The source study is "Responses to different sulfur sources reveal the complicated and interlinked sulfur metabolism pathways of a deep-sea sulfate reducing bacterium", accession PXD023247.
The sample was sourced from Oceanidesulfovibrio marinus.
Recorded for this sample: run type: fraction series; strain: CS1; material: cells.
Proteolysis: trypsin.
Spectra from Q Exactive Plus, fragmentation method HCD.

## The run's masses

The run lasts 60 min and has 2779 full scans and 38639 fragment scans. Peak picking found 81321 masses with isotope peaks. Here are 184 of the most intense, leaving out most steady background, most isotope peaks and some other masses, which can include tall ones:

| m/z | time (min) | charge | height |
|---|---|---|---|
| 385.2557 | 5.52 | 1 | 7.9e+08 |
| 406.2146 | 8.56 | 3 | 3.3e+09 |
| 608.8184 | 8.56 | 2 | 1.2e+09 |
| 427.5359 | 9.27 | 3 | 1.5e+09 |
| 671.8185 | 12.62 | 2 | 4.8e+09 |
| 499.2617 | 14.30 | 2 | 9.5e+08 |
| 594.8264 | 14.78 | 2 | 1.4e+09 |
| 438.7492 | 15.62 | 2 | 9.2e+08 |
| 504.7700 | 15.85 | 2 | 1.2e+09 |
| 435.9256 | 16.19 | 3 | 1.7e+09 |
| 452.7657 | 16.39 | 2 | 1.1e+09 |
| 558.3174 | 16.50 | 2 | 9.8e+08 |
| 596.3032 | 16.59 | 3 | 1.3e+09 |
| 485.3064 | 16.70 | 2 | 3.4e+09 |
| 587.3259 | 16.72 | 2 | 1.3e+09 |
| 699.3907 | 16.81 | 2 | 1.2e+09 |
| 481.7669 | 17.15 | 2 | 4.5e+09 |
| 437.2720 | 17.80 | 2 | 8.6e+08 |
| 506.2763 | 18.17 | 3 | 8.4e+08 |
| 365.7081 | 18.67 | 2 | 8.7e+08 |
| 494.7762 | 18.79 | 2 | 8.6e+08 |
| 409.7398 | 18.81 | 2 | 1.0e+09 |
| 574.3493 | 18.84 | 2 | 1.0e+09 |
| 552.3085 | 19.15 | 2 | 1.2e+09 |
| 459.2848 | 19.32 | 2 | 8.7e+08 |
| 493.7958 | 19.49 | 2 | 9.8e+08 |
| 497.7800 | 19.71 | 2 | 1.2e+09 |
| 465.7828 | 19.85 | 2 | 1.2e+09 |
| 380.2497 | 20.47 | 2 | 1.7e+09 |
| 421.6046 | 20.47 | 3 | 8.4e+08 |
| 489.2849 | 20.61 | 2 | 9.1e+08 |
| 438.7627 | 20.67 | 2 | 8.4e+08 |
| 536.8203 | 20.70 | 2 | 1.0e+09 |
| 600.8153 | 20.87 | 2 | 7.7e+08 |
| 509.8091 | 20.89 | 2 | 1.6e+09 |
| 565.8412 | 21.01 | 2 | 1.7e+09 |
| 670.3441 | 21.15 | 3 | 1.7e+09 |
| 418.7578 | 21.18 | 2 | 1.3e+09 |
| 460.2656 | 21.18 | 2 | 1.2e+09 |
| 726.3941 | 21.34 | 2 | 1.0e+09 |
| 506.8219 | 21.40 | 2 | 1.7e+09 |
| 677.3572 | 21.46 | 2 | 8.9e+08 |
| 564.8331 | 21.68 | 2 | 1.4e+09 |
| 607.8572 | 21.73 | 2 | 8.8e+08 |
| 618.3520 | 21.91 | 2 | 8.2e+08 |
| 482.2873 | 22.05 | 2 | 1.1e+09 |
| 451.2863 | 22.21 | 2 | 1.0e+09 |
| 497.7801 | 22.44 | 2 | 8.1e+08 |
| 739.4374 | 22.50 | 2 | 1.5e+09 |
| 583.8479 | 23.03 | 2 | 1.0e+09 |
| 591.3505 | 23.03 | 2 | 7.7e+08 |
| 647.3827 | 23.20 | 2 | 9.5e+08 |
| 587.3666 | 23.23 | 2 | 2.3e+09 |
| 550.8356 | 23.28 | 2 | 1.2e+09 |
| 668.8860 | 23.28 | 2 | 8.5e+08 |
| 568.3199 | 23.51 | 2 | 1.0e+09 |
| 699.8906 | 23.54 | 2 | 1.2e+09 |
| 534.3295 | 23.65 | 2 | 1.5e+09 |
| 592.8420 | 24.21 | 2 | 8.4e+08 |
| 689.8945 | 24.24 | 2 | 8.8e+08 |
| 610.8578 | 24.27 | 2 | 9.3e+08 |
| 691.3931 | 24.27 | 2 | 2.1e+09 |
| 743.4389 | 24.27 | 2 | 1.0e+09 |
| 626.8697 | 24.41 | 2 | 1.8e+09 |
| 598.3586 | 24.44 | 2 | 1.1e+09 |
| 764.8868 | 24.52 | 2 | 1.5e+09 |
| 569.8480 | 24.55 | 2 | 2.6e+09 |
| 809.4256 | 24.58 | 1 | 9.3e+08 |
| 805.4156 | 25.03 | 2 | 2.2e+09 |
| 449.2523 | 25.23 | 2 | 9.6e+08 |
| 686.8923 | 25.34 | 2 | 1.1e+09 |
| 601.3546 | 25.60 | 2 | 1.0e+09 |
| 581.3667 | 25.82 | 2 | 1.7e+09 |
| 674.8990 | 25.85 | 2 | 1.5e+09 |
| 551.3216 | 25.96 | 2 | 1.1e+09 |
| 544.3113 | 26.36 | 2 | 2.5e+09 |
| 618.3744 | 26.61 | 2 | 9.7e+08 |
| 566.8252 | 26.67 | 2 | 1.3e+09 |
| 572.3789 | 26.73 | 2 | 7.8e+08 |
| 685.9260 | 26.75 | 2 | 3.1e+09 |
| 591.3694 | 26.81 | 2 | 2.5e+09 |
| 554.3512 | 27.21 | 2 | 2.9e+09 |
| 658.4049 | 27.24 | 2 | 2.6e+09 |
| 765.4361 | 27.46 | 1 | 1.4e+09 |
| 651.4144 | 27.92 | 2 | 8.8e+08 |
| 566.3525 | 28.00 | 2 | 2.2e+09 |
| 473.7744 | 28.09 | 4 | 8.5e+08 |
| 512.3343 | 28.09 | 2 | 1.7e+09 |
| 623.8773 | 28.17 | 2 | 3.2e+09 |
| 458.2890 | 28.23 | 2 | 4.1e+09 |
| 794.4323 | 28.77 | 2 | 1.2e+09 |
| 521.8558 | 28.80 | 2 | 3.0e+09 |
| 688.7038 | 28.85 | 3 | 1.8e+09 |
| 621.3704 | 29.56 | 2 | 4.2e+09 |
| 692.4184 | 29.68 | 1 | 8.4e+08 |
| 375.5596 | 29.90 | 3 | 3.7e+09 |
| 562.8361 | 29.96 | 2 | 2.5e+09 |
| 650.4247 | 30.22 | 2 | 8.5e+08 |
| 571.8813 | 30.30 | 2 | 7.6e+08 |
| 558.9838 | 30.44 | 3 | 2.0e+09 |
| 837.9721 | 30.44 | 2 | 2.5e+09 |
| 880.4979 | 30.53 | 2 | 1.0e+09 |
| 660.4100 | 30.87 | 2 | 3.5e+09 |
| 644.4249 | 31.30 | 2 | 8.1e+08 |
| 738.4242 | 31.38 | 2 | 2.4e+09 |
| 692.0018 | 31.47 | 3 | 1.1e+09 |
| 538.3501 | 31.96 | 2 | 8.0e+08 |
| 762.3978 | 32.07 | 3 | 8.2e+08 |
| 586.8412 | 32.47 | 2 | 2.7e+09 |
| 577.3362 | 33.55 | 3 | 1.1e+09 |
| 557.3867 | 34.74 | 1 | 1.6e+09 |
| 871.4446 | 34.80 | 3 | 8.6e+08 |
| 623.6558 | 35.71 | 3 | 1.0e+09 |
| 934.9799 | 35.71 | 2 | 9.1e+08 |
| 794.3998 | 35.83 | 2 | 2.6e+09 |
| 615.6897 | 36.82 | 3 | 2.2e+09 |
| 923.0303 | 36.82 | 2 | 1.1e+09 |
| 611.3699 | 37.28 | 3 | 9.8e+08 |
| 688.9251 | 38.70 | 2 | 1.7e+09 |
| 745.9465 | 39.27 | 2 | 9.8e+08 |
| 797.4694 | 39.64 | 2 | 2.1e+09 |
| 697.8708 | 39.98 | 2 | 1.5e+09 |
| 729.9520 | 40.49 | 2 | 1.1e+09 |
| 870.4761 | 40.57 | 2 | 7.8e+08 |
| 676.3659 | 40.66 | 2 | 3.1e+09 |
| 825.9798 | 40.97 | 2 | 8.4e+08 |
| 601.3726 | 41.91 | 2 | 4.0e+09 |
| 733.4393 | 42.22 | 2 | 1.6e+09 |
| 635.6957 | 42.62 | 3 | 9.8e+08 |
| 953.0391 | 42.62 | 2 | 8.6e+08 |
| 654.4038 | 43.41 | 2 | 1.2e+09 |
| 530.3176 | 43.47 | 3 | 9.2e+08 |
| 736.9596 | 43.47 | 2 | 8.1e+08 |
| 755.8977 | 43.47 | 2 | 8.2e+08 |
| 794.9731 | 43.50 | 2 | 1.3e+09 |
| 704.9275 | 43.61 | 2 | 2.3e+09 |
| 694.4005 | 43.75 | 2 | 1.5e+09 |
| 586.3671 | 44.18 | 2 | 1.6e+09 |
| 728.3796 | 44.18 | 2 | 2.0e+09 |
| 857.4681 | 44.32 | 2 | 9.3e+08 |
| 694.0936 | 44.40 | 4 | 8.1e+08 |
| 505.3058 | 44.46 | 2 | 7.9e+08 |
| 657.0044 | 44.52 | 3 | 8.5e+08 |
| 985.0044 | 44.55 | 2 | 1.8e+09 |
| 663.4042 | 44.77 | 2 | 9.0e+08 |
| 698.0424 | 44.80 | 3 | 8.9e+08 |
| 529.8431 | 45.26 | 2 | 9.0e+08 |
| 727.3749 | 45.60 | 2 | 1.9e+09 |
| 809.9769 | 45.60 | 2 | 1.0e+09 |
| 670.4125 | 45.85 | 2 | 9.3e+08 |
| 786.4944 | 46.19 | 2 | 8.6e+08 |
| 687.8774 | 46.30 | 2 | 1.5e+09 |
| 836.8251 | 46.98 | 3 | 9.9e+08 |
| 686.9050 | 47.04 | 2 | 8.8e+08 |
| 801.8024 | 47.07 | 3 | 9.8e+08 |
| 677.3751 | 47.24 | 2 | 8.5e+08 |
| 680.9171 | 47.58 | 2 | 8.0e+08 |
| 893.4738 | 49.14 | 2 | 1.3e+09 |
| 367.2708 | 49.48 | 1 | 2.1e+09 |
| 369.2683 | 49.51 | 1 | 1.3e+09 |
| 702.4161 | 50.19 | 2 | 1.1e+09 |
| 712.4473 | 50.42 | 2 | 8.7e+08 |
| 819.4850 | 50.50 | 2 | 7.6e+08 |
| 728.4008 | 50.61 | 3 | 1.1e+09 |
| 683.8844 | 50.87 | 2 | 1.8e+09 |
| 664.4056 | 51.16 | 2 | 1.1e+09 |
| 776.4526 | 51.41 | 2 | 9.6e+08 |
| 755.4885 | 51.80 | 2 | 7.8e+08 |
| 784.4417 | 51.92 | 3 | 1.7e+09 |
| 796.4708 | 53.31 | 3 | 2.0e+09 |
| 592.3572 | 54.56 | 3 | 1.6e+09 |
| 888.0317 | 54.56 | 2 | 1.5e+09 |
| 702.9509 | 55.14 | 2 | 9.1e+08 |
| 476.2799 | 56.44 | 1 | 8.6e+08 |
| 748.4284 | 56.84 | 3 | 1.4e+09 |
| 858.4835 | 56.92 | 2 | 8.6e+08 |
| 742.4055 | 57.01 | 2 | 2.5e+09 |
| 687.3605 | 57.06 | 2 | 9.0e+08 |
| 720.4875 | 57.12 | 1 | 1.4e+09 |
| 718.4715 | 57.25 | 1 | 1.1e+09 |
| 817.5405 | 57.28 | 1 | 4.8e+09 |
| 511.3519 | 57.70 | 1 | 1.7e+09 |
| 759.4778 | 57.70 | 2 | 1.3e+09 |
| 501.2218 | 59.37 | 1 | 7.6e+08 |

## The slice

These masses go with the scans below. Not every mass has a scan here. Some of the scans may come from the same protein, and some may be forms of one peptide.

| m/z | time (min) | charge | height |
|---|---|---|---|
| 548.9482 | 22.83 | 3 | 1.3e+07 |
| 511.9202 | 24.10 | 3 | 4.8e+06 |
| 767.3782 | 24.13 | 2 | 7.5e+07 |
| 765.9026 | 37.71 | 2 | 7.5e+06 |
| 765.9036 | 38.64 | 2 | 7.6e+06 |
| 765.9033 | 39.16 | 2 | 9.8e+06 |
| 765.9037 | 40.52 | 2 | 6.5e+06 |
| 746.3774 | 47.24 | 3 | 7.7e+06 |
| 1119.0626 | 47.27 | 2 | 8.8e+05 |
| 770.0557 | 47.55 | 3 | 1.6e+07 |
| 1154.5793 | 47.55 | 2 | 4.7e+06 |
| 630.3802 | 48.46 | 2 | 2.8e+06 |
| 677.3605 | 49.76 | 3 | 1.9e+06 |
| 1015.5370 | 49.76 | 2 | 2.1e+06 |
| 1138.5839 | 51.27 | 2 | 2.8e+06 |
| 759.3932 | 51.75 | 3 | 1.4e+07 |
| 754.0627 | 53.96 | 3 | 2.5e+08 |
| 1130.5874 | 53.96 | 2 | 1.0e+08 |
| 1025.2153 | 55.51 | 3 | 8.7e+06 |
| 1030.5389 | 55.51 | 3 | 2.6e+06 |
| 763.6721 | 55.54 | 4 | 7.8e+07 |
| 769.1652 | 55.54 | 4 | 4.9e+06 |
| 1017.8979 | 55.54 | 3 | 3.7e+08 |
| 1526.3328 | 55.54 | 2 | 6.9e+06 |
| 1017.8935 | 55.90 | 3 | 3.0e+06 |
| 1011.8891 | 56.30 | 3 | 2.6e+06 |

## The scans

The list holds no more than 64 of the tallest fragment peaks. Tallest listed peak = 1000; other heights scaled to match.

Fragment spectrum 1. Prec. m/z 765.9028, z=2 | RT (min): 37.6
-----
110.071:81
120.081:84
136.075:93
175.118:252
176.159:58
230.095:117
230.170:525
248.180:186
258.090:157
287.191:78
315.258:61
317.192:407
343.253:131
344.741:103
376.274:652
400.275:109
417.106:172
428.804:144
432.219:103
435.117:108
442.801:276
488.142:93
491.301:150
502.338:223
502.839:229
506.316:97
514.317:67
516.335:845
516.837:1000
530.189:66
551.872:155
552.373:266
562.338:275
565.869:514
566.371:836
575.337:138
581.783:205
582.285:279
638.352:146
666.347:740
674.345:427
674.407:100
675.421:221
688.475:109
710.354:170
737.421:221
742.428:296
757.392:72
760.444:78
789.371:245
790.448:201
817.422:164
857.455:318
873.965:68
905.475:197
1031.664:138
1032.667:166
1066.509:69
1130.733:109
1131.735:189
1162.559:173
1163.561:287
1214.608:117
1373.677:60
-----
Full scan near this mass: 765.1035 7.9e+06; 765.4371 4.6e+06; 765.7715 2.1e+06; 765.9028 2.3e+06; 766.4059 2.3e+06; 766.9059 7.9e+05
Candidate peptides:
1. (tmt)-GINLDN(deam)LEDAAR [high]
Ions assigned:
175.12,y1+
317.19,y3+
432.22,y4+
674.35,y6+
789.37,y7+
287.19,b1+
400.28,b2+
514.32,b3+
742.43,b5+
857.46,b6+
1214.61,b9+
757.39,precursor-NH3++
230.17,tag ion

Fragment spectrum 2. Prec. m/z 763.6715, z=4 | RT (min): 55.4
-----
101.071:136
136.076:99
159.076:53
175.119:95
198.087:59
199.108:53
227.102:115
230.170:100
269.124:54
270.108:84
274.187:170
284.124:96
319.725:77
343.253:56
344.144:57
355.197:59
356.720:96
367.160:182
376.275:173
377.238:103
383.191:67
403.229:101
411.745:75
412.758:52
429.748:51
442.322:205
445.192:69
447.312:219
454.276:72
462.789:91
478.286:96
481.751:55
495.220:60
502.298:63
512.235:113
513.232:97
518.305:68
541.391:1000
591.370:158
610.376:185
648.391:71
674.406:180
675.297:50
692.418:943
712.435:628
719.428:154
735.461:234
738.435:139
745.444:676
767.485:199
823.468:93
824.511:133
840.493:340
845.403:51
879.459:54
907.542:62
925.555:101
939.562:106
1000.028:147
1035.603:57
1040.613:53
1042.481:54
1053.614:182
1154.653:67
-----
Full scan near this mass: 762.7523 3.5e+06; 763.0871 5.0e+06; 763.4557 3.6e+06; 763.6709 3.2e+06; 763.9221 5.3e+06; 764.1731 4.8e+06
Candidate peptides:
1. (tmt)-LVVPEGTQPDGLEYGLNTVQPLVEVR [high]
Ions assigned:
175.12,y1+
274.19,y2+
403.23,y3+
502.30,y4+
712.44,y6+
356.72,y6++
840.49,y7+
939.56,y8+
1040.61,y9+
1154.65,y10+
1000.03,y18++
343.25,b1+
442.32,b2+
541.39,b3+
767.49,b5+
824.51,b6+
925.56,b7+
1053.61,b8+
823.47,y7-NH3+
411.75,y7-H2O++
907.54,b7-H2O+
1035.60,b8-H2O+
159.08,internal GT
199.11,internal PE-CO
227.10,internal PE
270.11,internal PDG
284.12,internal PEG
383.19,internal VPEG
512.24,internal PDGLE
513.23,internal PEGTQ
675.30,internal PDGLEY
101.07,Q immonium
136.08,Y immonium
230.17,tag ion

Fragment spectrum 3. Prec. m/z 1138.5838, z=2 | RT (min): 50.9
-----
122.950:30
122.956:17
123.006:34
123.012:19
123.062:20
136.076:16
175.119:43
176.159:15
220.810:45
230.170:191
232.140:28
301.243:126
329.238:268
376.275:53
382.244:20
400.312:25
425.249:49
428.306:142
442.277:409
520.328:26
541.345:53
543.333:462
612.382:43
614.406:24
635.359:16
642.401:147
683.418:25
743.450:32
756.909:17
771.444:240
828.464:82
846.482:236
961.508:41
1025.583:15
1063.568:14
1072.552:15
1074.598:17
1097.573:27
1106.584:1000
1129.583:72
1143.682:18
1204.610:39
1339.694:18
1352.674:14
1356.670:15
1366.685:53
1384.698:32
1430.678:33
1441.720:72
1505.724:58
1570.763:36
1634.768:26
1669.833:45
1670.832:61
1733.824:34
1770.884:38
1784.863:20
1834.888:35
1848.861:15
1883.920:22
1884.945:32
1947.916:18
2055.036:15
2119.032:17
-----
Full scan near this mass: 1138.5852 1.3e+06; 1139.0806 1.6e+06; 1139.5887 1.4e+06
Candidate peptides:
1. (tmt)-VVDVEGPM(ox)GWDYAAVPLGR [high]
Ions assigned:
175.12,y1+
232.14,y2+
442.28,y4+
541.35,y5+
612.38,y6+
683.42,y7+
846.48,y8+
961.51,y9+
1204.61,y11+
1505.72,y14+
1634.77,y15+
1733.82,y16+
1848.86,y17+
1947.92,y18+
329.24,b1+
428.31,b2+
543.33,b3+
642.40,b4+
771.44,b5+
828.46,b6+
1072.55,b8+
1129.58,b9+
1430.68,b11+
1834.89,b15+
425.25,y4-NH3+
1384.70,y13-CH4SO+
1441.72,y14-CH4SO+
1570.76,y15-CH4SO+
1669.83,y16-CH4SO+
1784.86,y17-CH4SO+
1883.92,y18-CH4SO+
1366.69,b11-CH4SO+
1770.88,b15-CH4SO+
301.24,a1+
400.31,a2+
614.41,a4+
743.45,a5+
1106.58,precursor-CH4SO++
136.08,Y immonium
230.17,tag ion
1670.83,y16-CH4SO+ 13C

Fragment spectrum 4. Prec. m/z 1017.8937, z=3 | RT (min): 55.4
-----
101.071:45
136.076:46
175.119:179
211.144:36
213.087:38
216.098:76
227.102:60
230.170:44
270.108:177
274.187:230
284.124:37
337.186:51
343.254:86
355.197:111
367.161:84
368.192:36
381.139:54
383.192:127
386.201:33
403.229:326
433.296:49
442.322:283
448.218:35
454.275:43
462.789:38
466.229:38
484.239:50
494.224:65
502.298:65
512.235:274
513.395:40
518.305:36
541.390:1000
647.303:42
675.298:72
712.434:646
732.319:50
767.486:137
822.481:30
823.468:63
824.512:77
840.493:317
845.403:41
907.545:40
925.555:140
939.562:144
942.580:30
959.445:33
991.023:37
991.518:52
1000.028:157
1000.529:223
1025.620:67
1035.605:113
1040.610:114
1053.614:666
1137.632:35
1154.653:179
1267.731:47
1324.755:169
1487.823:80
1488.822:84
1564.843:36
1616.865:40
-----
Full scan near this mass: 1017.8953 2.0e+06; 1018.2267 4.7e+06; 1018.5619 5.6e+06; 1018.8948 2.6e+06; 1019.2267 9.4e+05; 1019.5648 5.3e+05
Same neutral mass as scan 2, in a different charge state and at about the same time. The peaks in common include scan 2's y3+, y4+, y6+, y7+, y8+, y9+, y10+ and y18++.
Candidate peptides:
1. (tmt)-LVVPEGTQPDGLEYGLNTVQPLVEVR [high]
Ions assigned:
175.12,y1+
274.19,y2+
403.23,y3+
502.30,y4+
712.43,y6+
840.49,y7+
939.56,y8+
1040.61,y9+
1154.65,y10+
1267.73,y11+
1324.76,y12+
1487.82,y13+
1616.87,y14+
1000.03,y18++
343.25,b1+
442.32,b2+
541.39,b3+
767.49,b5+
824.51,b6+
925.56,b7+
1053.61,b8+
1564.84,b13+
386.20,y3-NH3+
822.48,y7-H2O+
823.47,y7-NH3+
1137.63,y10-NH3+
991.02,y18-H2O++
991.52,y18-NH3++
907.55,b7-H2O+
1035.61,b8-H2O+
513.40,a3+
1025.62,a8+
211.14,internal PL
213.09,internal PD
216.10,internal NT
227.10,internal PE
270.11,internal PDG
284.12,internal PEG
383.19,internal VPEG
448.22,internal YGLN
512.24,internal PDGLE
675.30,internal PDGLEY
101.07,Q immonium
136.08,Y immonium
230.17,tag ion
1000.53,y18++ 13C
1488.82,y13+ 13C

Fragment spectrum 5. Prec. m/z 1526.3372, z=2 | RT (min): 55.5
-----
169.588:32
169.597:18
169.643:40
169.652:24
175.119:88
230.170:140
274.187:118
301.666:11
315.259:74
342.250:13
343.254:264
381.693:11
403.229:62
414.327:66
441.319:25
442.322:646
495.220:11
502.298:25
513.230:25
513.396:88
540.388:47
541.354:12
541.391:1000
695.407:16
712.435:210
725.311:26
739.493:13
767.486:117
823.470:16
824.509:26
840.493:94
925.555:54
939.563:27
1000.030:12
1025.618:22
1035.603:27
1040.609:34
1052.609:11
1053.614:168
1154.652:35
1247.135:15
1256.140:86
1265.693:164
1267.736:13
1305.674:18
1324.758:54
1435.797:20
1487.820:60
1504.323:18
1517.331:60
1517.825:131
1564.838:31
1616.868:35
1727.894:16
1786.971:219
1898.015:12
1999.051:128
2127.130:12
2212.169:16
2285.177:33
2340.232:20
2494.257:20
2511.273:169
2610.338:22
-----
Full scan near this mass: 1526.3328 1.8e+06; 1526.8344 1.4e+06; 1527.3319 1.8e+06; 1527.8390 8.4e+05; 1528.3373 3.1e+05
The same neutral mass as scan 4, at another charge and at about the same time. The peaks in common include scan 4's y8+, y9+, y10+, y11+, y12+, y13+, y14+ and y18++.
Candidate peptides:
1. (tmt)-LVVPEGTQPDGLEYGLNTVQPLVEVR [high]
Ions assigned:
175.12,y1+
274.19,y2+
403.23,y3+
502.30,y4+
712.44,y6+
840.49,y7+
939.56,y8+
1040.61,y9+
1154.65,y10+
1267.74,y11+
1324.76,y12+
1487.82,y13+
1616.87,y14+
1786.97,y16+
1999.05,y18+
1000.03,y18++
2285.18,y21+
2511.27,y23+
1256.14,y23++
2610.34,y24+
1305.67,y24++
343.25,b1+
442.32,b2+
541.39,b3+
767.49,b5+
824.51,b6+
925.56,b7+
1053.61,b8+
1265.69,b10+
1435.80,b12+
1564.84,b13+
1727.89,b14+
1898.02,b16+
2212.17,b19+
2340.23,b20+
695.41,y6-NH3+
823.47,y7-NH3+
2494.26,y23-NH3+
1247.14,y23-H2O++
1035.60,b8-H2O+
315.26,a1+
414.33,a2+
513.40,a3+
739.49,a5+
1025.62,a8+
1517.33,precursor-H2O++
1517.83,precursor-NH3++
513.23,internal PEGTQ
230.17,tag ion

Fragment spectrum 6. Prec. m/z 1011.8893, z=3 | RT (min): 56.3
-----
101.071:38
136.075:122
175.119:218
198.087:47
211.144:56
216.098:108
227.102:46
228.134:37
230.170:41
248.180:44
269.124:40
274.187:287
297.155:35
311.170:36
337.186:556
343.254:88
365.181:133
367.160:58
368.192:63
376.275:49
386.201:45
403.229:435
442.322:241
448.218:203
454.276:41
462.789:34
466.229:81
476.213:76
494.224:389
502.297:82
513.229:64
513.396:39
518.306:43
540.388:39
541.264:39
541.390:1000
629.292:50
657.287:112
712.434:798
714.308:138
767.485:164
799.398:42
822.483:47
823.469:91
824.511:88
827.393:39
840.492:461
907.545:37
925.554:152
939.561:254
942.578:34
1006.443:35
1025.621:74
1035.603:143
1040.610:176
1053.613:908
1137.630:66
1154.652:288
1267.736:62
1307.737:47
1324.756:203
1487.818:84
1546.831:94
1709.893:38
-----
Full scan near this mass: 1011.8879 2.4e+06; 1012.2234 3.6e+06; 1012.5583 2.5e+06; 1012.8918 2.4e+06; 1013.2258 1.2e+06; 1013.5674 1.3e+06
Candidate peptides:
1. (tmt)-LVVPEGTQPD(-h2o)GLEYGLNTVQPLVEVR [low]
2. (tmt)-LVVPEGTQPDGLE(-h2o)YGLNTVQPLVEVR [very low]
Ions assigned (top candidate):
175.12,y1+
274.19,y2+
403.23,y3+
502.30,y4+
712.43,y6+
840.49,y7+
939.56,y8+
1040.61,y9+
1154.65,y10+
1267.74,y11+
1324.76,y12+
1487.82,y13+
343.25,b1+
442.32,b2+
541.39,b3+
767.49,b5+
824.51,b6+
925.55,b7+
1053.61,b8+
1546.83,b13+
1709.89,b14+
386.20,y3-NH3+
822.48,y7-H2O+
823.47,y7-NH3+
1137.63,y10-NH3+
1307.74,y12-NH3+
907.55,b7-H2O+
1035.60,b8-H2O+
513.40,a3+
1025.62,a8+
198.09,internal NT-H2O
211.14,internal PL
216.10,internal NT
227.10,internal PE
228.13,internal LN
365.18,internal PD(-h2o)GL
448.22,internal YGLN
494.22,internal PD(-h2o)GLE
513.23,internal PEGTQ
657.29,internal PD(-h2o)GLEY
101.07,Q immonium
136.08,Y immonium
230.17,tag ion

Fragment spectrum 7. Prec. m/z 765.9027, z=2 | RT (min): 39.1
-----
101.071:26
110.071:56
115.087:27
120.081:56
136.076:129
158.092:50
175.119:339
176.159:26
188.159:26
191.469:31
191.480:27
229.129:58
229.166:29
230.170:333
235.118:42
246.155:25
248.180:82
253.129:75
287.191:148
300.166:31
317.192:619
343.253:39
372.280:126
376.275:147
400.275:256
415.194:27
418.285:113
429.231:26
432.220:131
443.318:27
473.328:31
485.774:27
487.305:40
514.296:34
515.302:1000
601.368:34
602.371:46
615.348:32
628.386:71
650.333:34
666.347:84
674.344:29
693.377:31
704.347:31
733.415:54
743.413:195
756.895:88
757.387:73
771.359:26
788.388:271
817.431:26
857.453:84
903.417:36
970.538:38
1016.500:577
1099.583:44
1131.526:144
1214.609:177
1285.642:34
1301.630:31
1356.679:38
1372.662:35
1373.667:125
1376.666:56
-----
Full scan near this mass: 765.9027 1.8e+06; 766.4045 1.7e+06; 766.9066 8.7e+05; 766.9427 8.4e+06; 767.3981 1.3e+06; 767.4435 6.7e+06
Same precursor as scan 1. A modification may sit on another residue here, which would move the fragments between the two sites. The peaks in common include scan 1's b1+, b2+, b6+, b9+, y1+, y3+, y4+ and y6+.
Candidate peptides:
1. (tmt)-GIN(deam)LDNLEDAAR [high]
Ions assigned:
175.12,y1+
246.16,y2+
317.19,y3+
432.22,y4+
674.34,y6+
788.39,y7+
903.42,y8+
1016.50,y9+
1131.53,y10+
287.19,b1+
400.28,b2+
515.30,b3+
628.39,b4+
743.41,b5+
857.45,b6+
970.54,b7+
1099.58,b8+
1214.61,b9+
1285.64,b10+
1356.68,b11+
158.09,y1-NH3+
229.13,y2-NH3+
300.17,y3-NH3+
415.19,y4-NH3+
771.36,y7-NH3+
372.28,a2+
487.31,a3+
756.90,precursor-H2O++
757.39,precursor-NH3++
230.17,tag ion

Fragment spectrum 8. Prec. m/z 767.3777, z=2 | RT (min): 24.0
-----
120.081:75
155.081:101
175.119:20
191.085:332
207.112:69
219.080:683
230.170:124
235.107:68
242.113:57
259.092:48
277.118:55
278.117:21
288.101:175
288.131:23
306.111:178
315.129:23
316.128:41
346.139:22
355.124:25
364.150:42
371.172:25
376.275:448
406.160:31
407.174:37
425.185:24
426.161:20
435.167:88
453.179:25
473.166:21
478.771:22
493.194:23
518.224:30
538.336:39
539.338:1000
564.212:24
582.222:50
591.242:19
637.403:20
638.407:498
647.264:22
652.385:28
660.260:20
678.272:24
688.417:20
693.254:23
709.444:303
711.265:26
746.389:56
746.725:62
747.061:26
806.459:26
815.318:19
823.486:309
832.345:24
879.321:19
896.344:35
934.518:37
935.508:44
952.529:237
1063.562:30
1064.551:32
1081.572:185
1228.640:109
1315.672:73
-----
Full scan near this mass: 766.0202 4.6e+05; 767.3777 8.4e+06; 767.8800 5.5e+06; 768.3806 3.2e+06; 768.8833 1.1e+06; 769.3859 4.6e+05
Candidate peptides:
1. M(ox)ASFEENAVYK(tmt) [high]
Ions assigned:
376.28,y1+
539.34,y2+
638.41,y3+
709.44,y4+
823.49,y5+
952.53,y6+
1081.57,y7+
1228.64,y8+
1315.67,y9+
219.08,b2+
306.11,b3+
453.18,b4+
582.22,b5+
711.27,b6+
896.34,b8+
806.46,y5-NH3+
934.52,y6-H2O+
935.51,y6-NH3+
1063.56,y7-H2O+
1064.55,y7-NH3+
155.08,b2-CH4SO+
242.11,b3-CH4SO+
288.10,b3-H2O+
435.17,b4-H2O+
518.22,b5-CH4SO+
564.21,b5-H2O+
647.26,b6-CH4SO+
693.25,b6-H2O+
832.35,b8-CH4SO+
879.32,b8-NH3+
191.09,a2+
278.12,a3+
425.19,a4+
207.11,internal SF-CO
235.11,internal SF
259.09,internal EE
277.12,internal FE
315.13,internal ENA
346.14,internal SFE-H2O
364.15,internal SFE
406.16,internal FEE
493.19,internal SFEE
120.08,F immonium
230.17,tag ion

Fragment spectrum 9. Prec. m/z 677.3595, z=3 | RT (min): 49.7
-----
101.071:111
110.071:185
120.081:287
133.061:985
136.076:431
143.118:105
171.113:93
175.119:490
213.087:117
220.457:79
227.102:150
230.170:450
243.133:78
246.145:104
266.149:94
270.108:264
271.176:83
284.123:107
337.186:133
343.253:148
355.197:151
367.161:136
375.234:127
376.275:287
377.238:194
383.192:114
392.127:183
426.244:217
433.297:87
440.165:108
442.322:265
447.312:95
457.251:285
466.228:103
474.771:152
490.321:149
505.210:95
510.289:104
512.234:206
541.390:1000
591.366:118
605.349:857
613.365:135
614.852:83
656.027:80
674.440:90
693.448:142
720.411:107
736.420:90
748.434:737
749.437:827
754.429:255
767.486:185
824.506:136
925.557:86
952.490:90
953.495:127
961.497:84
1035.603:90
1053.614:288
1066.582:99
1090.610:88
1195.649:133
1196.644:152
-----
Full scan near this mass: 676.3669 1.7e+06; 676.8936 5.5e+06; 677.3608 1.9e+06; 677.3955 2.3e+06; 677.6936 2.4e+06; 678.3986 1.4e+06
Compared with scan 2, this peptide measures about 1021.60 Da lighter. The peaks in common include scan 2's b1+, b2+, b3+, b5+, b6+, b7+ and b8+.
Candidate peptides:
1. (tmt)-LVVPEGTQPDGLEYGLN [high]
Ions assigned:
133.06,y1+
246.15,y2+
466.23,y4+
343.25,b1+
442.32,b2+
541.39,b3+
767.49,b5+
824.51,b6+
925.56,b7+
1053.61,b8+
1035.60,b8-H2O+
270.11,internal PDG
284.12,internal PEG
383.19,internal VPEG
512.23,internal PDGLE
101.07,Q immonium
136.08,Y immonium
230.17,tag ion

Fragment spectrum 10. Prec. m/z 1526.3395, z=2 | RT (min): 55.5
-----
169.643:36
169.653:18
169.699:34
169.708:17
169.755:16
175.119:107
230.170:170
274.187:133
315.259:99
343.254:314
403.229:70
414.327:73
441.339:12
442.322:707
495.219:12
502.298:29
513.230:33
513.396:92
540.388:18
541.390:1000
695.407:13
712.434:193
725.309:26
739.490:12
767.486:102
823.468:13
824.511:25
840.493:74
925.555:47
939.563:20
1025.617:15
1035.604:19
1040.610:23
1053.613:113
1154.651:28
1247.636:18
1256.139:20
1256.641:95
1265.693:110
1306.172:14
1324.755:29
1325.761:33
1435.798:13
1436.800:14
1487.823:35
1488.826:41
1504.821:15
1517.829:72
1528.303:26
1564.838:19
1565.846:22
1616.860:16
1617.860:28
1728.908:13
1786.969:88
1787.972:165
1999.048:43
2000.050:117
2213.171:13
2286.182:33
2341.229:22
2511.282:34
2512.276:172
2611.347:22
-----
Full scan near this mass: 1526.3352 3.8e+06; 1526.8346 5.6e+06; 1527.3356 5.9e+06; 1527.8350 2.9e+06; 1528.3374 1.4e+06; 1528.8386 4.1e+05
The same precursor as scan 5 and at about the same time. Recurring here: that scan's y10+, y12+, y13+, y14+, y16+, y18+, y23+ and y23++.
Candidate peptides:
1. (tmt)-LVVPEGTQPDGLEYGLNTVQPLVEVR [high]
Ions assigned:
175.12,y1+
274.19,y2+
403.23,y3+
502.30,y4+
712.43,y6+
840.49,y7+
939.56,y8+
1040.61,y9+
1154.65,y10+
1324.76,y12+
1487.82,y13+
1616.86,y14+
1786.97,y16+
1999.05,y18+
2511.28,y23+
1256.14,y23++
343.25,b1+
442.32,b2+
541.39,b3+
767.49,b5+
824.51,b6+
925.56,b7+
1053.61,b8+
1265.69,b10+
1435.80,b12+
1564.84,b13+
695.41,y6-NH3+
823.47,y7-NH3+
1247.64,y23-NH3++
1035.60,b8-H2O+
315.26,a1+
414.33,a2+
513.40,a3+
739.49,a5+
1025.62,a8+
1517.83,precursor-NH3++
513.23,internal PEGTQ
230.17,tag ion
1325.76,y12+ 13C
1436.80,b12+ 13C
1488.83,y13+ 13C
1565.85,b13+ 13C
1617.86,y14+ 13C
1787.97,y16+ 13C

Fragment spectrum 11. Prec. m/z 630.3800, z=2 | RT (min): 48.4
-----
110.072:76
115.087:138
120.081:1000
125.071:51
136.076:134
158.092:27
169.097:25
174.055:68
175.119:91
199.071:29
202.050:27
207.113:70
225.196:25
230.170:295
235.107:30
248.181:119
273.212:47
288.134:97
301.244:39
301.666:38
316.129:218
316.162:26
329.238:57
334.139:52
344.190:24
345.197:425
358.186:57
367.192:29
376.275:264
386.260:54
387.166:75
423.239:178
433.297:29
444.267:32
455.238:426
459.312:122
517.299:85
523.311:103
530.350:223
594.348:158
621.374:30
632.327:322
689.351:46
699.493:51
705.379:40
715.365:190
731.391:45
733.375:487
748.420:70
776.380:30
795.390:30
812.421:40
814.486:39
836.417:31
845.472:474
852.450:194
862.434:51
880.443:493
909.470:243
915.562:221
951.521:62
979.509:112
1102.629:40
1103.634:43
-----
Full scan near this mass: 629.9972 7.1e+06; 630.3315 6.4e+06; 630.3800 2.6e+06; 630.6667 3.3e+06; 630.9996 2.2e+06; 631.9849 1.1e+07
Candidate peptides:
1. (tmt)-DVLSGLLSAR [fairly high]
Ions assigned:
175.12,y1+
915.56,y9+
345.20,b1+
444.27,b2+
814.49,b6+
158.09,y1-NH3+
316.16,y3-NH3+
621.37,precursor-H2O++
230.17,tag ion

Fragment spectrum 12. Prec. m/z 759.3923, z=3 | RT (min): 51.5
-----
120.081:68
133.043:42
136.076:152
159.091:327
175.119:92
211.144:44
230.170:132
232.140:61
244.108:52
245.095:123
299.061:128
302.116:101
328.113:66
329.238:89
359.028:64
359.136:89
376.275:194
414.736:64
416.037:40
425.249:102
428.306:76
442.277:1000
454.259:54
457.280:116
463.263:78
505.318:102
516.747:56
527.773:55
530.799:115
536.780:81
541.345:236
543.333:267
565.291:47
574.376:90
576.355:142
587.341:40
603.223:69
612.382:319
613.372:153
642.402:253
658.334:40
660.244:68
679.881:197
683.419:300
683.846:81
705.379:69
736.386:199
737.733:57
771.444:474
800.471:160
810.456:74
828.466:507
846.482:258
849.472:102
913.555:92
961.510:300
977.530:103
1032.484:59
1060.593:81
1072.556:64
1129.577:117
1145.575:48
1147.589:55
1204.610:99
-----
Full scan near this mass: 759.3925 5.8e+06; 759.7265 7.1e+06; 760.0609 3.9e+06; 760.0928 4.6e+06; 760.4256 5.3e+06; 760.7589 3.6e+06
Same neutral mass as scan 3, in a different charge state. Recurring here: that scan's y2+, y4+, y5+, y6+, y7+, y8+, y9+ and y11+.
Candidate peptides:
1. (tmt)-VVDVEGPM(ox)GWDYAAVPLGR [high]
Ions assigned:
175.12,y1+
232.14,y2+
442.28,y4+
541.35,y5+
612.38,y6+
683.42,y7+
846.48,y8+
961.51,y9+
1147.59,y10+
1204.61,y11+
329.24,b1+
428.31,b2+
543.33,b3+
642.40,b4+
771.44,b5+
828.47,b6+
1072.56,b8+
1129.58,b9+
425.25,y4-NH3+
565.29,y10-H2O++
810.46,b6-H2O+
211.14,internal PL
244.11,internal GW
245.10,internal PM(ox)
302.12,internal WD
359.14,internal GWD
603.22,internal PM(ox)GWD
136.08,Y immonium
159.09,W immonium
230.17,tag ion
Probably co-isolated: (tmt)-IETLNLM(ox)LQGALC(cam)AEK(tmt) (3+, m/z 760.09): y1+ 376.28, y2+ 505.32, y3+ 576.36, y4+ 736.39, b5+ 800.47, y5+ 849.47, b6+ 913.56, y7+ 977.53, b7+ 1060.59

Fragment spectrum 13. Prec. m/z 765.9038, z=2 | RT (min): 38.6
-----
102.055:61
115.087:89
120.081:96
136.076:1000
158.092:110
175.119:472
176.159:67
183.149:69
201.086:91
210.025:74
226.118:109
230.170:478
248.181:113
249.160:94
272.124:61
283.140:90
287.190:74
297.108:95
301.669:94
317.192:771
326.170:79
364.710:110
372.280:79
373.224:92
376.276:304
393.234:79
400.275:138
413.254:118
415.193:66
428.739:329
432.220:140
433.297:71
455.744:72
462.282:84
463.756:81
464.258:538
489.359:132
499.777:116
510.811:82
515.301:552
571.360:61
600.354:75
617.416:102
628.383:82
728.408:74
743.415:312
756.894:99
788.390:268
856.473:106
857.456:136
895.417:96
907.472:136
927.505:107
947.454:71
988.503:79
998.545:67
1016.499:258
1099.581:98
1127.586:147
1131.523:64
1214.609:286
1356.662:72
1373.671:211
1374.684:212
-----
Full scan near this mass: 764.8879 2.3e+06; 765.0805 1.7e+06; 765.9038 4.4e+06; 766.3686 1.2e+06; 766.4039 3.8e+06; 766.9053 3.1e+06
The same precursor as scan 1. A modification may sit on another residue here, which would move the fragments between the two sites. The peaks in common include scan 1's b1+, b2+, b6+, b9+, y1+, y3+ and y4+.
Candidate peptides:
1. (tmt)-GIN(deam)LDNLEDAAR [high]
Ions assigned:
175.12,y1+
317.19,y3+
432.22,y4+
788.39,y7+
1016.50,y9+
1131.52,y10+
287.19,b1+
400.28,b2+
515.30,b3+
628.38,b4+
743.42,b5+
857.46,b6+
1099.58,b8+
1214.61,b9+
158.09,y1-NH3+
415.19,y4-NH3+
372.28,a2+
756.89,precursor-H2O++
102.06,E immonium
230.17,tag ion

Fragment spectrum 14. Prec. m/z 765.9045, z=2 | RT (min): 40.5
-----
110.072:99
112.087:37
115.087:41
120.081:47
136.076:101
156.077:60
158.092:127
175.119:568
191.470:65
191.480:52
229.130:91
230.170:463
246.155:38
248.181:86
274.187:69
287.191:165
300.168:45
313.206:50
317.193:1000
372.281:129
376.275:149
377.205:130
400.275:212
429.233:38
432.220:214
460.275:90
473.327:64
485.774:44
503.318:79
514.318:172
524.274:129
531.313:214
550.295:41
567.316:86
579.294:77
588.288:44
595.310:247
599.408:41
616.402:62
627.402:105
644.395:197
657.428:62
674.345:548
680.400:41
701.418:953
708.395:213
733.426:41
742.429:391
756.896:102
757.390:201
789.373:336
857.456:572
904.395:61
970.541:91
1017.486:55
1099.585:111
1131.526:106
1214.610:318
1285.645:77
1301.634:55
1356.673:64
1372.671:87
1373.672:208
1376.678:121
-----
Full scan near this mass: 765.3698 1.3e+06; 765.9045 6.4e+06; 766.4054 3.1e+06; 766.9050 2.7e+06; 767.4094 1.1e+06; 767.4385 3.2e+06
The same precursor as scan 13, but 2 min later. A modification may sit on another residue here, which would move the fragments between the two sites. The peaks in common include scan 13's b2+, b6+, b8+, b9+, y1+, y3+, y4+ and y10+.
Candidate peptides:
1. (tmt)-GINLDN(deam)LEDAAR [high]
Ions assigned:
175.12,y1+
246.16,y2+
317.19,y3+
432.22,y4+
674.35,y6+
789.37,y7+
904.40,y8+
1017.49,y9+
1131.53,y10+
287.19,b1+
400.28,b2+
514.32,b3+
627.40,b4+
742.43,b5+
857.46,b6+
970.54,b7+
1099.59,b8+
1214.61,b9+
1285.65,b10+
1356.67,b11+
158.09,y1-NH3+
229.13,y2-NH3+
300.17,y3-NH3+
372.28,a2+
599.41,a4+
756.90,precursor-H2O++
757.39,precursor-NH3++
112.09,R-NH3 immonium
230.17,tag ion

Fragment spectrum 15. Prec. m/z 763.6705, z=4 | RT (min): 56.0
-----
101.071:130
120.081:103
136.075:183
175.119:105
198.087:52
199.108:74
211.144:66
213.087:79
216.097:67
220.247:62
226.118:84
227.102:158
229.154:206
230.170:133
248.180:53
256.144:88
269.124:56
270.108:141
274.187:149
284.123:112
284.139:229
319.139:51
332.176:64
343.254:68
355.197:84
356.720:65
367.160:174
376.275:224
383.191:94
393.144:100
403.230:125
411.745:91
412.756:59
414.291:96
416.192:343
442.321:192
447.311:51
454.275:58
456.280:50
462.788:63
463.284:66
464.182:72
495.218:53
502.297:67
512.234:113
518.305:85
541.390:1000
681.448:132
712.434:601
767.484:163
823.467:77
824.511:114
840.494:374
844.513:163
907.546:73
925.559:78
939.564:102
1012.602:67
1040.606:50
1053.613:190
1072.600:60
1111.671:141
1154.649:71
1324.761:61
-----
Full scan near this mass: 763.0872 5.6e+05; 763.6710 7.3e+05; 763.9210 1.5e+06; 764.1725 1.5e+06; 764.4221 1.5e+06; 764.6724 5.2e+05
The same precursor as scan 2. Shared peaks include that scan's y3+, y4+, y6+, y6++, y7+, y8+, y9+ and y10+.
Candidate peptides:
1. (tmt)-LVVPEGTQPDGLEYGLNTVQPLVEVR [high]
Ions assigned:
175.12,y1+
274.19,y2+
403.23,y3+
502.30,y4+
712.43,y6+
356.72,y6++
840.49,y7+
939.56,y8+
1040.61,y9+
1154.65,y10+
1324.76,y12+
343.25,b1+
442.32,b2+
541.39,b3+
767.48,b5+
824.51,b6+
925.56,b7+
1053.61,b8+
823.47,y7-NH3+
411.75,y7-H2O++
907.55,b7-H2O+
198.09,internal NT-H2O
199.11,internal PE-CO
211.14,internal PL
213.09,internal PD
216.10,internal NT
226.12,internal QP
227.10,internal PE
270.11,internal PDG
284.12,internal PEG
383.19,internal VPEG
512.23,internal PDGLE
101.07,Q immonium
136.08,Y immonium
230.17,tag ion

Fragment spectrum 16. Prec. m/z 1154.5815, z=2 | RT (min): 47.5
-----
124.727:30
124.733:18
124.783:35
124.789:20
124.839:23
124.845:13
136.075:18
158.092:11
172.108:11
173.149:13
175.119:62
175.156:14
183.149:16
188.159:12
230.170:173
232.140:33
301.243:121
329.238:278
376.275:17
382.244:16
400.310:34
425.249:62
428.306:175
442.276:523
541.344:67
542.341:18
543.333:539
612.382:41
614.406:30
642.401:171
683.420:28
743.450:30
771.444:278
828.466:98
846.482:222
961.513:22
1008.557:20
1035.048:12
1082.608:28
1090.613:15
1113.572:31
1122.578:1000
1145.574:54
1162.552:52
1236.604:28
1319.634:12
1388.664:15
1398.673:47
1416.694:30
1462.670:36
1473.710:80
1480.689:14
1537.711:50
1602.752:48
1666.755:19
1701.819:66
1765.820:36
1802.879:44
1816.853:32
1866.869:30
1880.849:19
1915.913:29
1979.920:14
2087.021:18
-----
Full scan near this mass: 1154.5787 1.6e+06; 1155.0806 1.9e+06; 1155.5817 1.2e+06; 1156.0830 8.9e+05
Compared with scan 12, the neutral mass is about 31.99 Da heavier. The peaks in common include that scan's y1+, y2+, y4+, y5+, y6+, y7+, y8+ and y9+. Moved by the same mass: that scan's y11+ to 1236.60.
Candidate peptides:
1. (tmt)-VVDVEGPM(ox)GW(diox)DYAAVPLGR [fairly high]
Ions assigned:
175.12,y1+
232.14,y2+
442.28,y4+
541.34,y5+
612.38,y6+
683.42,y7+
846.48,y8+
961.51,y9+
1236.60,y11+
1480.69,y13+
1537.71,y14+
1666.76,y15+
1765.82,y16+
1880.85,y17+
1979.92,y18+
329.24,b1+
428.31,b2+
543.33,b3+
642.40,b4+
771.44,b5+
828.47,b6+
1462.67,b11+
1866.87,b15+
158.09,y1-NH3+
425.25,y4-NH3+
1162.55,y10-NH3+
1319.63,y12-CH4SO+
1416.69,y13-CH4SO+
1473.71,y14-CH4SO+
1602.75,y15-CH4SO+
1701.82,y16-CH4SO+
1816.85,y17-CH4SO+
1915.91,y18-CH4SO+
1008.56,b8-CH4SO+
1398.67,b11-CH4SO+
1802.88,b15-CH4SO+
301.24,a1+
400.31,a2+
614.41,a4+
743.45,a5+
1122.58,precursor-CH4SO++
1145.57,precursor-H2O++
136.08,Y immonium
230.17,tag ion

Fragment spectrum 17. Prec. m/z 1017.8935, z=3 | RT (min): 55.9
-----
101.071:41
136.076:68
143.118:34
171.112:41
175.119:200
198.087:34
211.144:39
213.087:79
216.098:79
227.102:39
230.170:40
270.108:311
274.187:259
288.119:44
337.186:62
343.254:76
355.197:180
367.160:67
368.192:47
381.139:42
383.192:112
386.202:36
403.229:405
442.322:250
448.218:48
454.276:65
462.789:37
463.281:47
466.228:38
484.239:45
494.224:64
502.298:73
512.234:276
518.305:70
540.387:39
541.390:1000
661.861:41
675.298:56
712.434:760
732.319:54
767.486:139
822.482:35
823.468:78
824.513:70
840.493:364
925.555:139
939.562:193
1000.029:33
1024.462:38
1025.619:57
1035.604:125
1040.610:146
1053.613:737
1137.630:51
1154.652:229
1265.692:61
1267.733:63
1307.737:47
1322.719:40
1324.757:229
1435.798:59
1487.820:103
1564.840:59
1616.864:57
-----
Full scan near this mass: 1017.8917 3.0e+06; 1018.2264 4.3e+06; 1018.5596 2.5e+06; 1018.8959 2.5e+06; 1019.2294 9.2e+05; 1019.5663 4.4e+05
The same precursor as scan 4. The peaks in common include that scan's y8+, y9+, y10+, y11+, y12+, y13+, y14+ and y18++.
Candidate peptides:
1. (tmt)-LVVPEGTQPDGLEYGLNTVQPLVEVR [high]
Ions assigned:
175.12,y1+
274.19,y2+
403.23,y3+
502.30,y4+
712.43,y6+
840.49,y7+
939.56,y8+
1040.61,y9+
1154.65,y10+
1267.73,y11+
1324.76,y12+
1487.82,y13+
1616.86,y14+
1000.03,y18++
343.25,b1+
442.32,b2+
541.39,b3+
767.49,b5+
824.51,b6+
925.56,b7+
1053.61,b8+
1265.69,b10+
1322.72,b11+
1435.80,b12+
1564.84,b13+
386.20,y3-NH3+
822.48,y7-H2O+
823.47,y7-NH3+
1137.63,y10-NH3+
1307.74,y12-NH3+
1035.60,b8-H2O+
1025.62,a8+
143.12,internal GL-CO
171.11,internal GL
198.09,internal NT-H2O
211.14,internal PL
213.09,internal PD
216.10,internal NT
227.10,internal PE
270.11,internal PDG
288.12,internal EGT
383.19,internal VPEG
448.22,internal YGLN
512.23,internal PDGLE
675.30,internal PDGLEY
101.07,Q immonium
136.08,Y immonium
230.17,tag ion

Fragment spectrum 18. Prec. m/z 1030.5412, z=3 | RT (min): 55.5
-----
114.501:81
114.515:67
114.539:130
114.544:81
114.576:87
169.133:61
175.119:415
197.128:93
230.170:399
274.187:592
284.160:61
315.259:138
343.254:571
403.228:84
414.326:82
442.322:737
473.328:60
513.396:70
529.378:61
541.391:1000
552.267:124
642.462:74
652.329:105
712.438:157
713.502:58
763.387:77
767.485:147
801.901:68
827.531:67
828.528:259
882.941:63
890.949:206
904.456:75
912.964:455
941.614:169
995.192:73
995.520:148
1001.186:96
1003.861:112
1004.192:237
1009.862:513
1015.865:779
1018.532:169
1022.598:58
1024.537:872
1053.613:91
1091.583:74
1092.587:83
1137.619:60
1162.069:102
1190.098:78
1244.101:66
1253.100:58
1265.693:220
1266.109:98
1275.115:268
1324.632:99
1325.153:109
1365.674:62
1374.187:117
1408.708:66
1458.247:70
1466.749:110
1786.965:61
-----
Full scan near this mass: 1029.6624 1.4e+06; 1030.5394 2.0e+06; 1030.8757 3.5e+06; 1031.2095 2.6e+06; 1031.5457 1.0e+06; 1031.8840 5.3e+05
Candidate peptides:
1. (tmt)-LVVPEGTQPDGLEYGLNTVQPLVEVR with a calcium ion in place of two protons (+37.947 Da); the site is not settled [low]
Ions assigned:
175.12,y1+
274.19,y2+
403.23,y3+
712.44,y6+
912.96,y16++
1162.07,y21++
1275.12,y23++
1374.19,y25++
343.25,b1+
442.32,b2+
541.39,b3+
767.49,b5+
1053.61,b8+
1265.69,b10+
1022.60,y9-H2O+
1137.62,y10-NH3+
904.46,y16-NH3++
1266.11,y23-H2O++
1365.67,y25-NH3++
315.26,a1+
414.33,a2+
513.40,a3+
1024.54,precursor-H2O+++
169.13,internal VP-CO
197.13,internal VP
230.17,tag ion

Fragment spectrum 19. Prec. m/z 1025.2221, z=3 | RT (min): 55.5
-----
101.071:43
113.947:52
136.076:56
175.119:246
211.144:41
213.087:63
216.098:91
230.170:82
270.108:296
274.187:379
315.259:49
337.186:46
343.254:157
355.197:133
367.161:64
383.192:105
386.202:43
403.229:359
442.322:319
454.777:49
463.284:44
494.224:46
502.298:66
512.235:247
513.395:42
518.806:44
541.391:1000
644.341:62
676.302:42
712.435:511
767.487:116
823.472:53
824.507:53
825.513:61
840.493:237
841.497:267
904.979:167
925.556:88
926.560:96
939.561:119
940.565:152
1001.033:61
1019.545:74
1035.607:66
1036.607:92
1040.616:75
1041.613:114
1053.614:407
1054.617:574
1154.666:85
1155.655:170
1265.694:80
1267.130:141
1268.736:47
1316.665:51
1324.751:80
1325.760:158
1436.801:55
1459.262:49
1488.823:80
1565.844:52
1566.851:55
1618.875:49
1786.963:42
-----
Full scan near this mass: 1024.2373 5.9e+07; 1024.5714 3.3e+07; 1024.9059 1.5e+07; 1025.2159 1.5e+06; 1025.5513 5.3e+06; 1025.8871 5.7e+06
Against scan 10, this peptide measures about 21.98 Da heavier. The peaks in common include that scan's y2+, y3+, y4+, y6+, y7+, y8+, y9+ and y12+. Shifted by that mass, divided by the ion's charge: that scan's y23++ to 1267.13.
Candidate peptides:
1. (tmt)-LVVPEGTQPDGLEYGLNTVQPLVEVR + a sodium ion in place of a proton (+21.982 Da) (site open) [fairly high]
Ions assigned:
175.12,y1+
274.19,y2+
403.23,y3+
502.30,y4+
712.44,y6+
840.49,y7+
939.56,y8+
1040.62,y9+
1324.75,y12+
904.98,y16++
1267.13,y23++
1316.67,y24++
343.25,b1+
442.32,b2+
541.39,b3+
767.49,b5+
824.51,b6+
925.56,b7+
1053.61,b8+
1265.69,b10+
386.20,y3-NH3+
823.47,y7-NH3+
1035.61,b8-H2O+
315.26,a1+
513.40,a3+
1019.55,precursor-NH3+++
211.14,internal PL
213.09,internal PD
216.10,internal NT
270.11,internal PDG
383.19,internal VPEG
101.07,Q immonium
136.08,Y immonium
230.17,tag ion
926.56,b7+ 13C

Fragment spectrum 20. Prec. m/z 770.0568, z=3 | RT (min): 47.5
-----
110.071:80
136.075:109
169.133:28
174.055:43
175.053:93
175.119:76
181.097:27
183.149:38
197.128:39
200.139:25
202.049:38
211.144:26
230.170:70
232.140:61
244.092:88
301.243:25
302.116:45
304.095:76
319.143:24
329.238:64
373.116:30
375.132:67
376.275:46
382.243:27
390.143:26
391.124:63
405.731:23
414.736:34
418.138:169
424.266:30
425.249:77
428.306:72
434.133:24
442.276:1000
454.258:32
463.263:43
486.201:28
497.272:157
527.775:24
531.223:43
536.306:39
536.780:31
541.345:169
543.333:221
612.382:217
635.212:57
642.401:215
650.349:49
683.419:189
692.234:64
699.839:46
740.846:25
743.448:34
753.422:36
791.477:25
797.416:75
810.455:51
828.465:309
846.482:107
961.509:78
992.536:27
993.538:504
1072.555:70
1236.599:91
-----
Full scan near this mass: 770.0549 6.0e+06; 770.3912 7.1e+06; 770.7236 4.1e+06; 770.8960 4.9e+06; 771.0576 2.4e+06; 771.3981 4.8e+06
Same neutral mass as scan 16, at another charge and at about the same time. Recurring here: scan 16's y2+, y4+, y5+, y6+, y7+, y8+, y9+ and y11+.
Candidate peptides:
1. (tmt)-VVDVEGPM(ox)GW(diox)DYAAVPLGR [fairly high]
Ions assigned:
175.12,y1+
232.14,y2+
442.28,y4+
541.35,y5+
612.38,y6+
683.42,y7+
846.48,y8+
961.51,y9+
1236.60,y11+
740.85,y13++
329.24,b1+
428.31,b2+
543.33,b3+
642.40,b4+
828.47,b6+
1072.56,b8+
424.27,y4-H2O+
425.25,y4-NH3+
810.46,b6-H2O+
301.24,a1+
169.13,internal VP-CO
183.15,internal PL-CO
197.13,internal VP
211.14,internal PL
302.12,internal GPM(ox)
391.12,internal GW(diox)D
635.21,internal PM(ox)GW(diox)D
136.08,Y immonium
230.17,tag ion

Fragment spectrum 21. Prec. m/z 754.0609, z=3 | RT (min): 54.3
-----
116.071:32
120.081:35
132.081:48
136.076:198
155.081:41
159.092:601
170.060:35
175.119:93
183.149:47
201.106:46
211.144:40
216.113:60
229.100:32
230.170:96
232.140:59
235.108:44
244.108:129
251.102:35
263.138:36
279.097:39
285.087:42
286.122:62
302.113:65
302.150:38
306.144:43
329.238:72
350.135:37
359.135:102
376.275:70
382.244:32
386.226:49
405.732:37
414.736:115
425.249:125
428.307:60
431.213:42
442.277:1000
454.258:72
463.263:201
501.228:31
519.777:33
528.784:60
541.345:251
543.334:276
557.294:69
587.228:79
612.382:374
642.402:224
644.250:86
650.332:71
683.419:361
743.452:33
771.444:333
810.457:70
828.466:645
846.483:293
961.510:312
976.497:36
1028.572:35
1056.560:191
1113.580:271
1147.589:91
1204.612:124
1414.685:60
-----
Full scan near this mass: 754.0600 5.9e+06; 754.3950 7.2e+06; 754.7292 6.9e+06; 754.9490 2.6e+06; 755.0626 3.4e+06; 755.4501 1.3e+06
Against scan 3, this peptide measures about 15.99 Da lighter. The peaks in common include that scan's y2+, y4+, y5+, y6+, y7+, y8+, y9+ and y11+. Moved by the same mass: scan 3's b8+ to 1056.56, b9+ to 1113.58, b11+ to 1414.69.
Candidate peptides:
1. (tmt)-VVDVEGPMGWDYAAVPLGR [high]
Ions assigned:
175.12,y1+
232.14,y2+
442.28,y4+
541.35,y5+
612.38,y6+
683.42,y7+
846.48,y8+
961.51,y9+
1147.59,y10+
1204.61,y11+
329.24,b1+
428.31,b2+
543.33,b3+
642.40,b4+
771.44,b5+
828.47,b6+
1056.56,b8+
1113.58,b9+
1414.69,b11+
425.25,y4-NH3+
810.46,b6-H2O+
743.45,a5+
155.08,internal GP
183.15,internal PL-CO
201.11,internal PM-CO
211.14,internal PL
216.11,internal GW-CO
229.10,internal PM
235.11,internal YA
244.11,internal GW
251.10,internal DY-CO
279.10,internal DY
286.12,internal GPM
302.11,internal WD
306.14,internal YAA
350.14,internal DYA
359.14,internal GWD
587.23,internal PMGWD
136.08,Y immonium
159.09,W immonium
230.17,tag ion

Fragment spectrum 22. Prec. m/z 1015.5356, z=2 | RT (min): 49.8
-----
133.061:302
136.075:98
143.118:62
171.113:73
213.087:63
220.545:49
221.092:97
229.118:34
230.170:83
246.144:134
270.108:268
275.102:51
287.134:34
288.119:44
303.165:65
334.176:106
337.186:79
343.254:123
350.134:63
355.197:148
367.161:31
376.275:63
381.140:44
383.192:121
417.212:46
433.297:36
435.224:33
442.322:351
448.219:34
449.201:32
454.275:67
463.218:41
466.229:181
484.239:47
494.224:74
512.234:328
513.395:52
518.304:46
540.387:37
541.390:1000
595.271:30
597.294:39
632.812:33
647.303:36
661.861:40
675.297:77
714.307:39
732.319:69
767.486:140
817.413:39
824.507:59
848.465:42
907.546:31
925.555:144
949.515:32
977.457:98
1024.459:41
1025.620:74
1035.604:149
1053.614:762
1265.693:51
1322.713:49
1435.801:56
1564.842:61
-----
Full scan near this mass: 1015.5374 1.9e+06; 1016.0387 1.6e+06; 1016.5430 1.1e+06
Same neutral mass as scan 9, in a different charge state and at about the same time. Recurring here: that scan's b3+, b5+, b6+, b7+, b8+, y1+, y2+ and y4+.
Candidate peptides:
1. (tmt)-LVVPEGTQPDGLEYGLN [high]
Ions assigned:
133.06,y1+
246.14,y2+
303.17,y3+
466.23,y4+
595.27,y5+
977.46,y9+
343.25,b1+
442.32,b2+
541.39,b3+
767.49,b5+
824.51,b6+
925.56,b7+
1053.61,b8+
1265.69,b10+
1322.71,b11+
1435.80,b12+
1564.84,b13+
229.12,y2-NH3+
448.22,y4-H2O+
449.20,y4-NH3+
907.55,b7-H2O+
1035.60,b8-H2O+
513.40,a3+
1025.62,a8+
143.12,internal GL-CO
171.11,internal GL
213.09,internal PD
221.09,internal YG
270.11,internal PDG
287.13,internal GTQ
288.12,internal EGT
334.18,internal YGL
350.13,internal EYG
383.19,internal VPEG
463.22,internal GLEY
512.23,internal PDGLE
675.30,internal PDGLEY
136.08,Y immonium
230.17,tag ion

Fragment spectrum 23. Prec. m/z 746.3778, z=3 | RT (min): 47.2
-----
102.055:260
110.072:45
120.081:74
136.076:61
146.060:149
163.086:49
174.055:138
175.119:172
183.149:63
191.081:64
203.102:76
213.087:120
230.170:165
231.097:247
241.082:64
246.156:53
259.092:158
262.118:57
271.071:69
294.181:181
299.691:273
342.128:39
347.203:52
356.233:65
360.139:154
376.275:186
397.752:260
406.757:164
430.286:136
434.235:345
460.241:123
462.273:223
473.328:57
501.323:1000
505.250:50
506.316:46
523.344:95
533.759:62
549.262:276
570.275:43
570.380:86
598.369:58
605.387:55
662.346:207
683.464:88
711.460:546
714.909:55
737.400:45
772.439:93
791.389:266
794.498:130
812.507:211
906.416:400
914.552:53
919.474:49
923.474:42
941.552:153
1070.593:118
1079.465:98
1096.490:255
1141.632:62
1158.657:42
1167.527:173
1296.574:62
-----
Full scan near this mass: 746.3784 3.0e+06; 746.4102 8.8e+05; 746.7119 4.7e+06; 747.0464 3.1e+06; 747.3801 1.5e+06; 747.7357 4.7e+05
Candidate peptides:
1. (tmt)-SLAPITEEAW(kyn)DEIDSTAR [fairly high]
Ions assigned:
175.12,y1+
246.16,y2+
347.20,y3+
434.24,y4+
549.26,y5+
662.35,y6+
791.39,y7+
906.42,y8+
1096.49,y9+
1167.53,y10+
1296.57,y11+
430.29,b2+
501.32,b3+
598.37,b4+
711.46,b5+
812.51,b6+
941.55,b7+
1070.59,b8+
1141.63,b9+
1079.47,y9-NH3+
794.50,b6-H2O+
473.33,a3+
570.38,a4+
683.46,a5+
203.10,internal TE-CO
213.09,internal TE-H2O
231.10,internal TE
241.08,internal EE-H2O
259.09,internal EE
262.12,internal AW(kyn)
342.13,internal TEE-H2O
360.14,internal TEE
570.28,internal PITEE
102.06,E immonium
230.17,tag ion

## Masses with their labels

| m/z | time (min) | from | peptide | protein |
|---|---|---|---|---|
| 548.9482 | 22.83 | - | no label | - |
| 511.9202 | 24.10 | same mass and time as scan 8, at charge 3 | M(ox)ASFEENAVYK(tmt) | Bacteriocin (A0A6P1ZMJ8) |
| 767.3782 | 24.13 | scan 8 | M(ox)ASFEENAVYK(tmt) | Bacteriocin (A0A6P1ZMJ8) |
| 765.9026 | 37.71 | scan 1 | (tmt)-GINLDN(deam)LEDAAR | Bacteriocin (A0A6P1ZMJ8) |
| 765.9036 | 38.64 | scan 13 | (tmt)-GIN(deam)LDNLEDAAR | Bacteriocin (A0A6P1ZMJ8) |
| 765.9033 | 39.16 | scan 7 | (tmt)-GIN(deam)LDNLEDAAR | Bacteriocin (A0A6P1ZMJ8) |
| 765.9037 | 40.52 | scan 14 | (tmt)-GINLDN(deam)LEDAAR | Bacteriocin (A0A6P1ZMJ8) |
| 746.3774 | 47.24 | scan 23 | (tmt)-SLAPITEEAW(kyn)DEIDSTAR | Bacteriocin (A0A6P1ZMJ8) |
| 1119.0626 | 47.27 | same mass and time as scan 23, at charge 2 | (tmt)-SLAPITEEAW(kyn)DEIDSTAR | Bacteriocin (A0A6P1ZMJ8) |
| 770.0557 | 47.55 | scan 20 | (tmt)-VVDVEGPM(ox)GW(diox)DYAAVPLGR | Bacteriocin (A0A6P1ZMJ8) |
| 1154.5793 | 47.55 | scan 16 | (tmt)-VVDVEGPM(ox)GW(diox)DYAAVPLGR | Bacteriocin (A0A6P1ZMJ8) |
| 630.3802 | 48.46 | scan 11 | (tmt)-DVLSGLLSAR | Bacteriocin (A0A6P1ZMJ8) |
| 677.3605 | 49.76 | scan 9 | (tmt)-LVVPEGTQPDGLEYGLN | Bacteriocin (A0A6P1ZMJ8) |
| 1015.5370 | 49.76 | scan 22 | (tmt)-LVVPEGTQPDGLEYGLN | Bacteriocin (A0A6P1ZMJ8) |
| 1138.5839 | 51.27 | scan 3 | (tmt)-VVDVEGPM(ox)GWDYAAVPLGR | Bacteriocin (A0A6P1ZMJ8) |
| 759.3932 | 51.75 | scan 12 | (tmt)-VVDVEGPM(ox)GWDYAAVPLGR | Bacteriocin (A0A6P1ZMJ8) |
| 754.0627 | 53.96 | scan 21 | (tmt)-VVDVEGPMGWDYAAVPLGR | Bacteriocin (A0A6P1ZMJ8) |
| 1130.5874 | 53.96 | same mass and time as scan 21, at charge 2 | (tmt)-VVDVEGPMGWDYAAVPLGR | Bacteriocin (A0A6P1ZMJ8) |
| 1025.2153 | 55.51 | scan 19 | (tmt)-LVVPEGTQPDGLEYGLNTVQPLVEVR, carrying a sodium ion in place of a proton (+21.982 Da) at an undetermined site | Bacteriocin (A0A6P1ZMJ8) |
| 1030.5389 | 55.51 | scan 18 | (tmt)-LVVPEGTQPDGLEYGLNTVQPLVEVR with a calcium ion in place of two protons (+37.947 Da); the site is not settled (only a guess) | Bacteriocin (A0A6P1ZMJ8), if the peptide is right |
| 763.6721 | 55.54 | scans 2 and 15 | (tmt)-LVVPEGTQPDGLEYGLNTVQPLVEVR | Bacteriocin (A0A6P1ZMJ8) |
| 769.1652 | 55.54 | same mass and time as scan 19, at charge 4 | (tmt)-LVVPEGTQPDGLEYGLNTVQPLVEVR and a sodium ion in place of a proton (+21.982 Da), position not fixed by the fragments | Bacteriocin (A0A6P1ZMJ8) |
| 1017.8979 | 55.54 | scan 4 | (tmt)-LVVPEGTQPDGLEYGLNTVQPLVEVR | Bacteriocin (A0A6P1ZMJ8) |
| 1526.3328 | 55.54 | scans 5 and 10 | (tmt)-LVVPEGTQPDGLEYGLNTVQPLVEVR | Bacteriocin (A0A6P1ZMJ8) |
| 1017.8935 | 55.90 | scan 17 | (tmt)-LVVPEGTQPDGLEYGLNTVQPLVEVR | Bacteriocin (A0A6P1ZMJ8) |
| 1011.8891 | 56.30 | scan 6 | (tmt)-LVVPEGTQPD(-h2o)GLEYGLNTVQPLVEVR (site uncertain) | Bacteriocin (A0A6P1ZMJ8) |

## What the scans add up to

- Scans 1, 2, 3, 4, 5, 6, 7, 8, 9, 10, 11, 12, 13, 14, 15, 16, 17, 19, 20, 21, 22 and 23: 7 peptides of Bacteriocin (DQK91_03030, A0A6P1ZMJ8). These scans cover residues 7-34, 36-80, 99-110 and 112-122 of its 267 residues. Scan 18 may belong here too.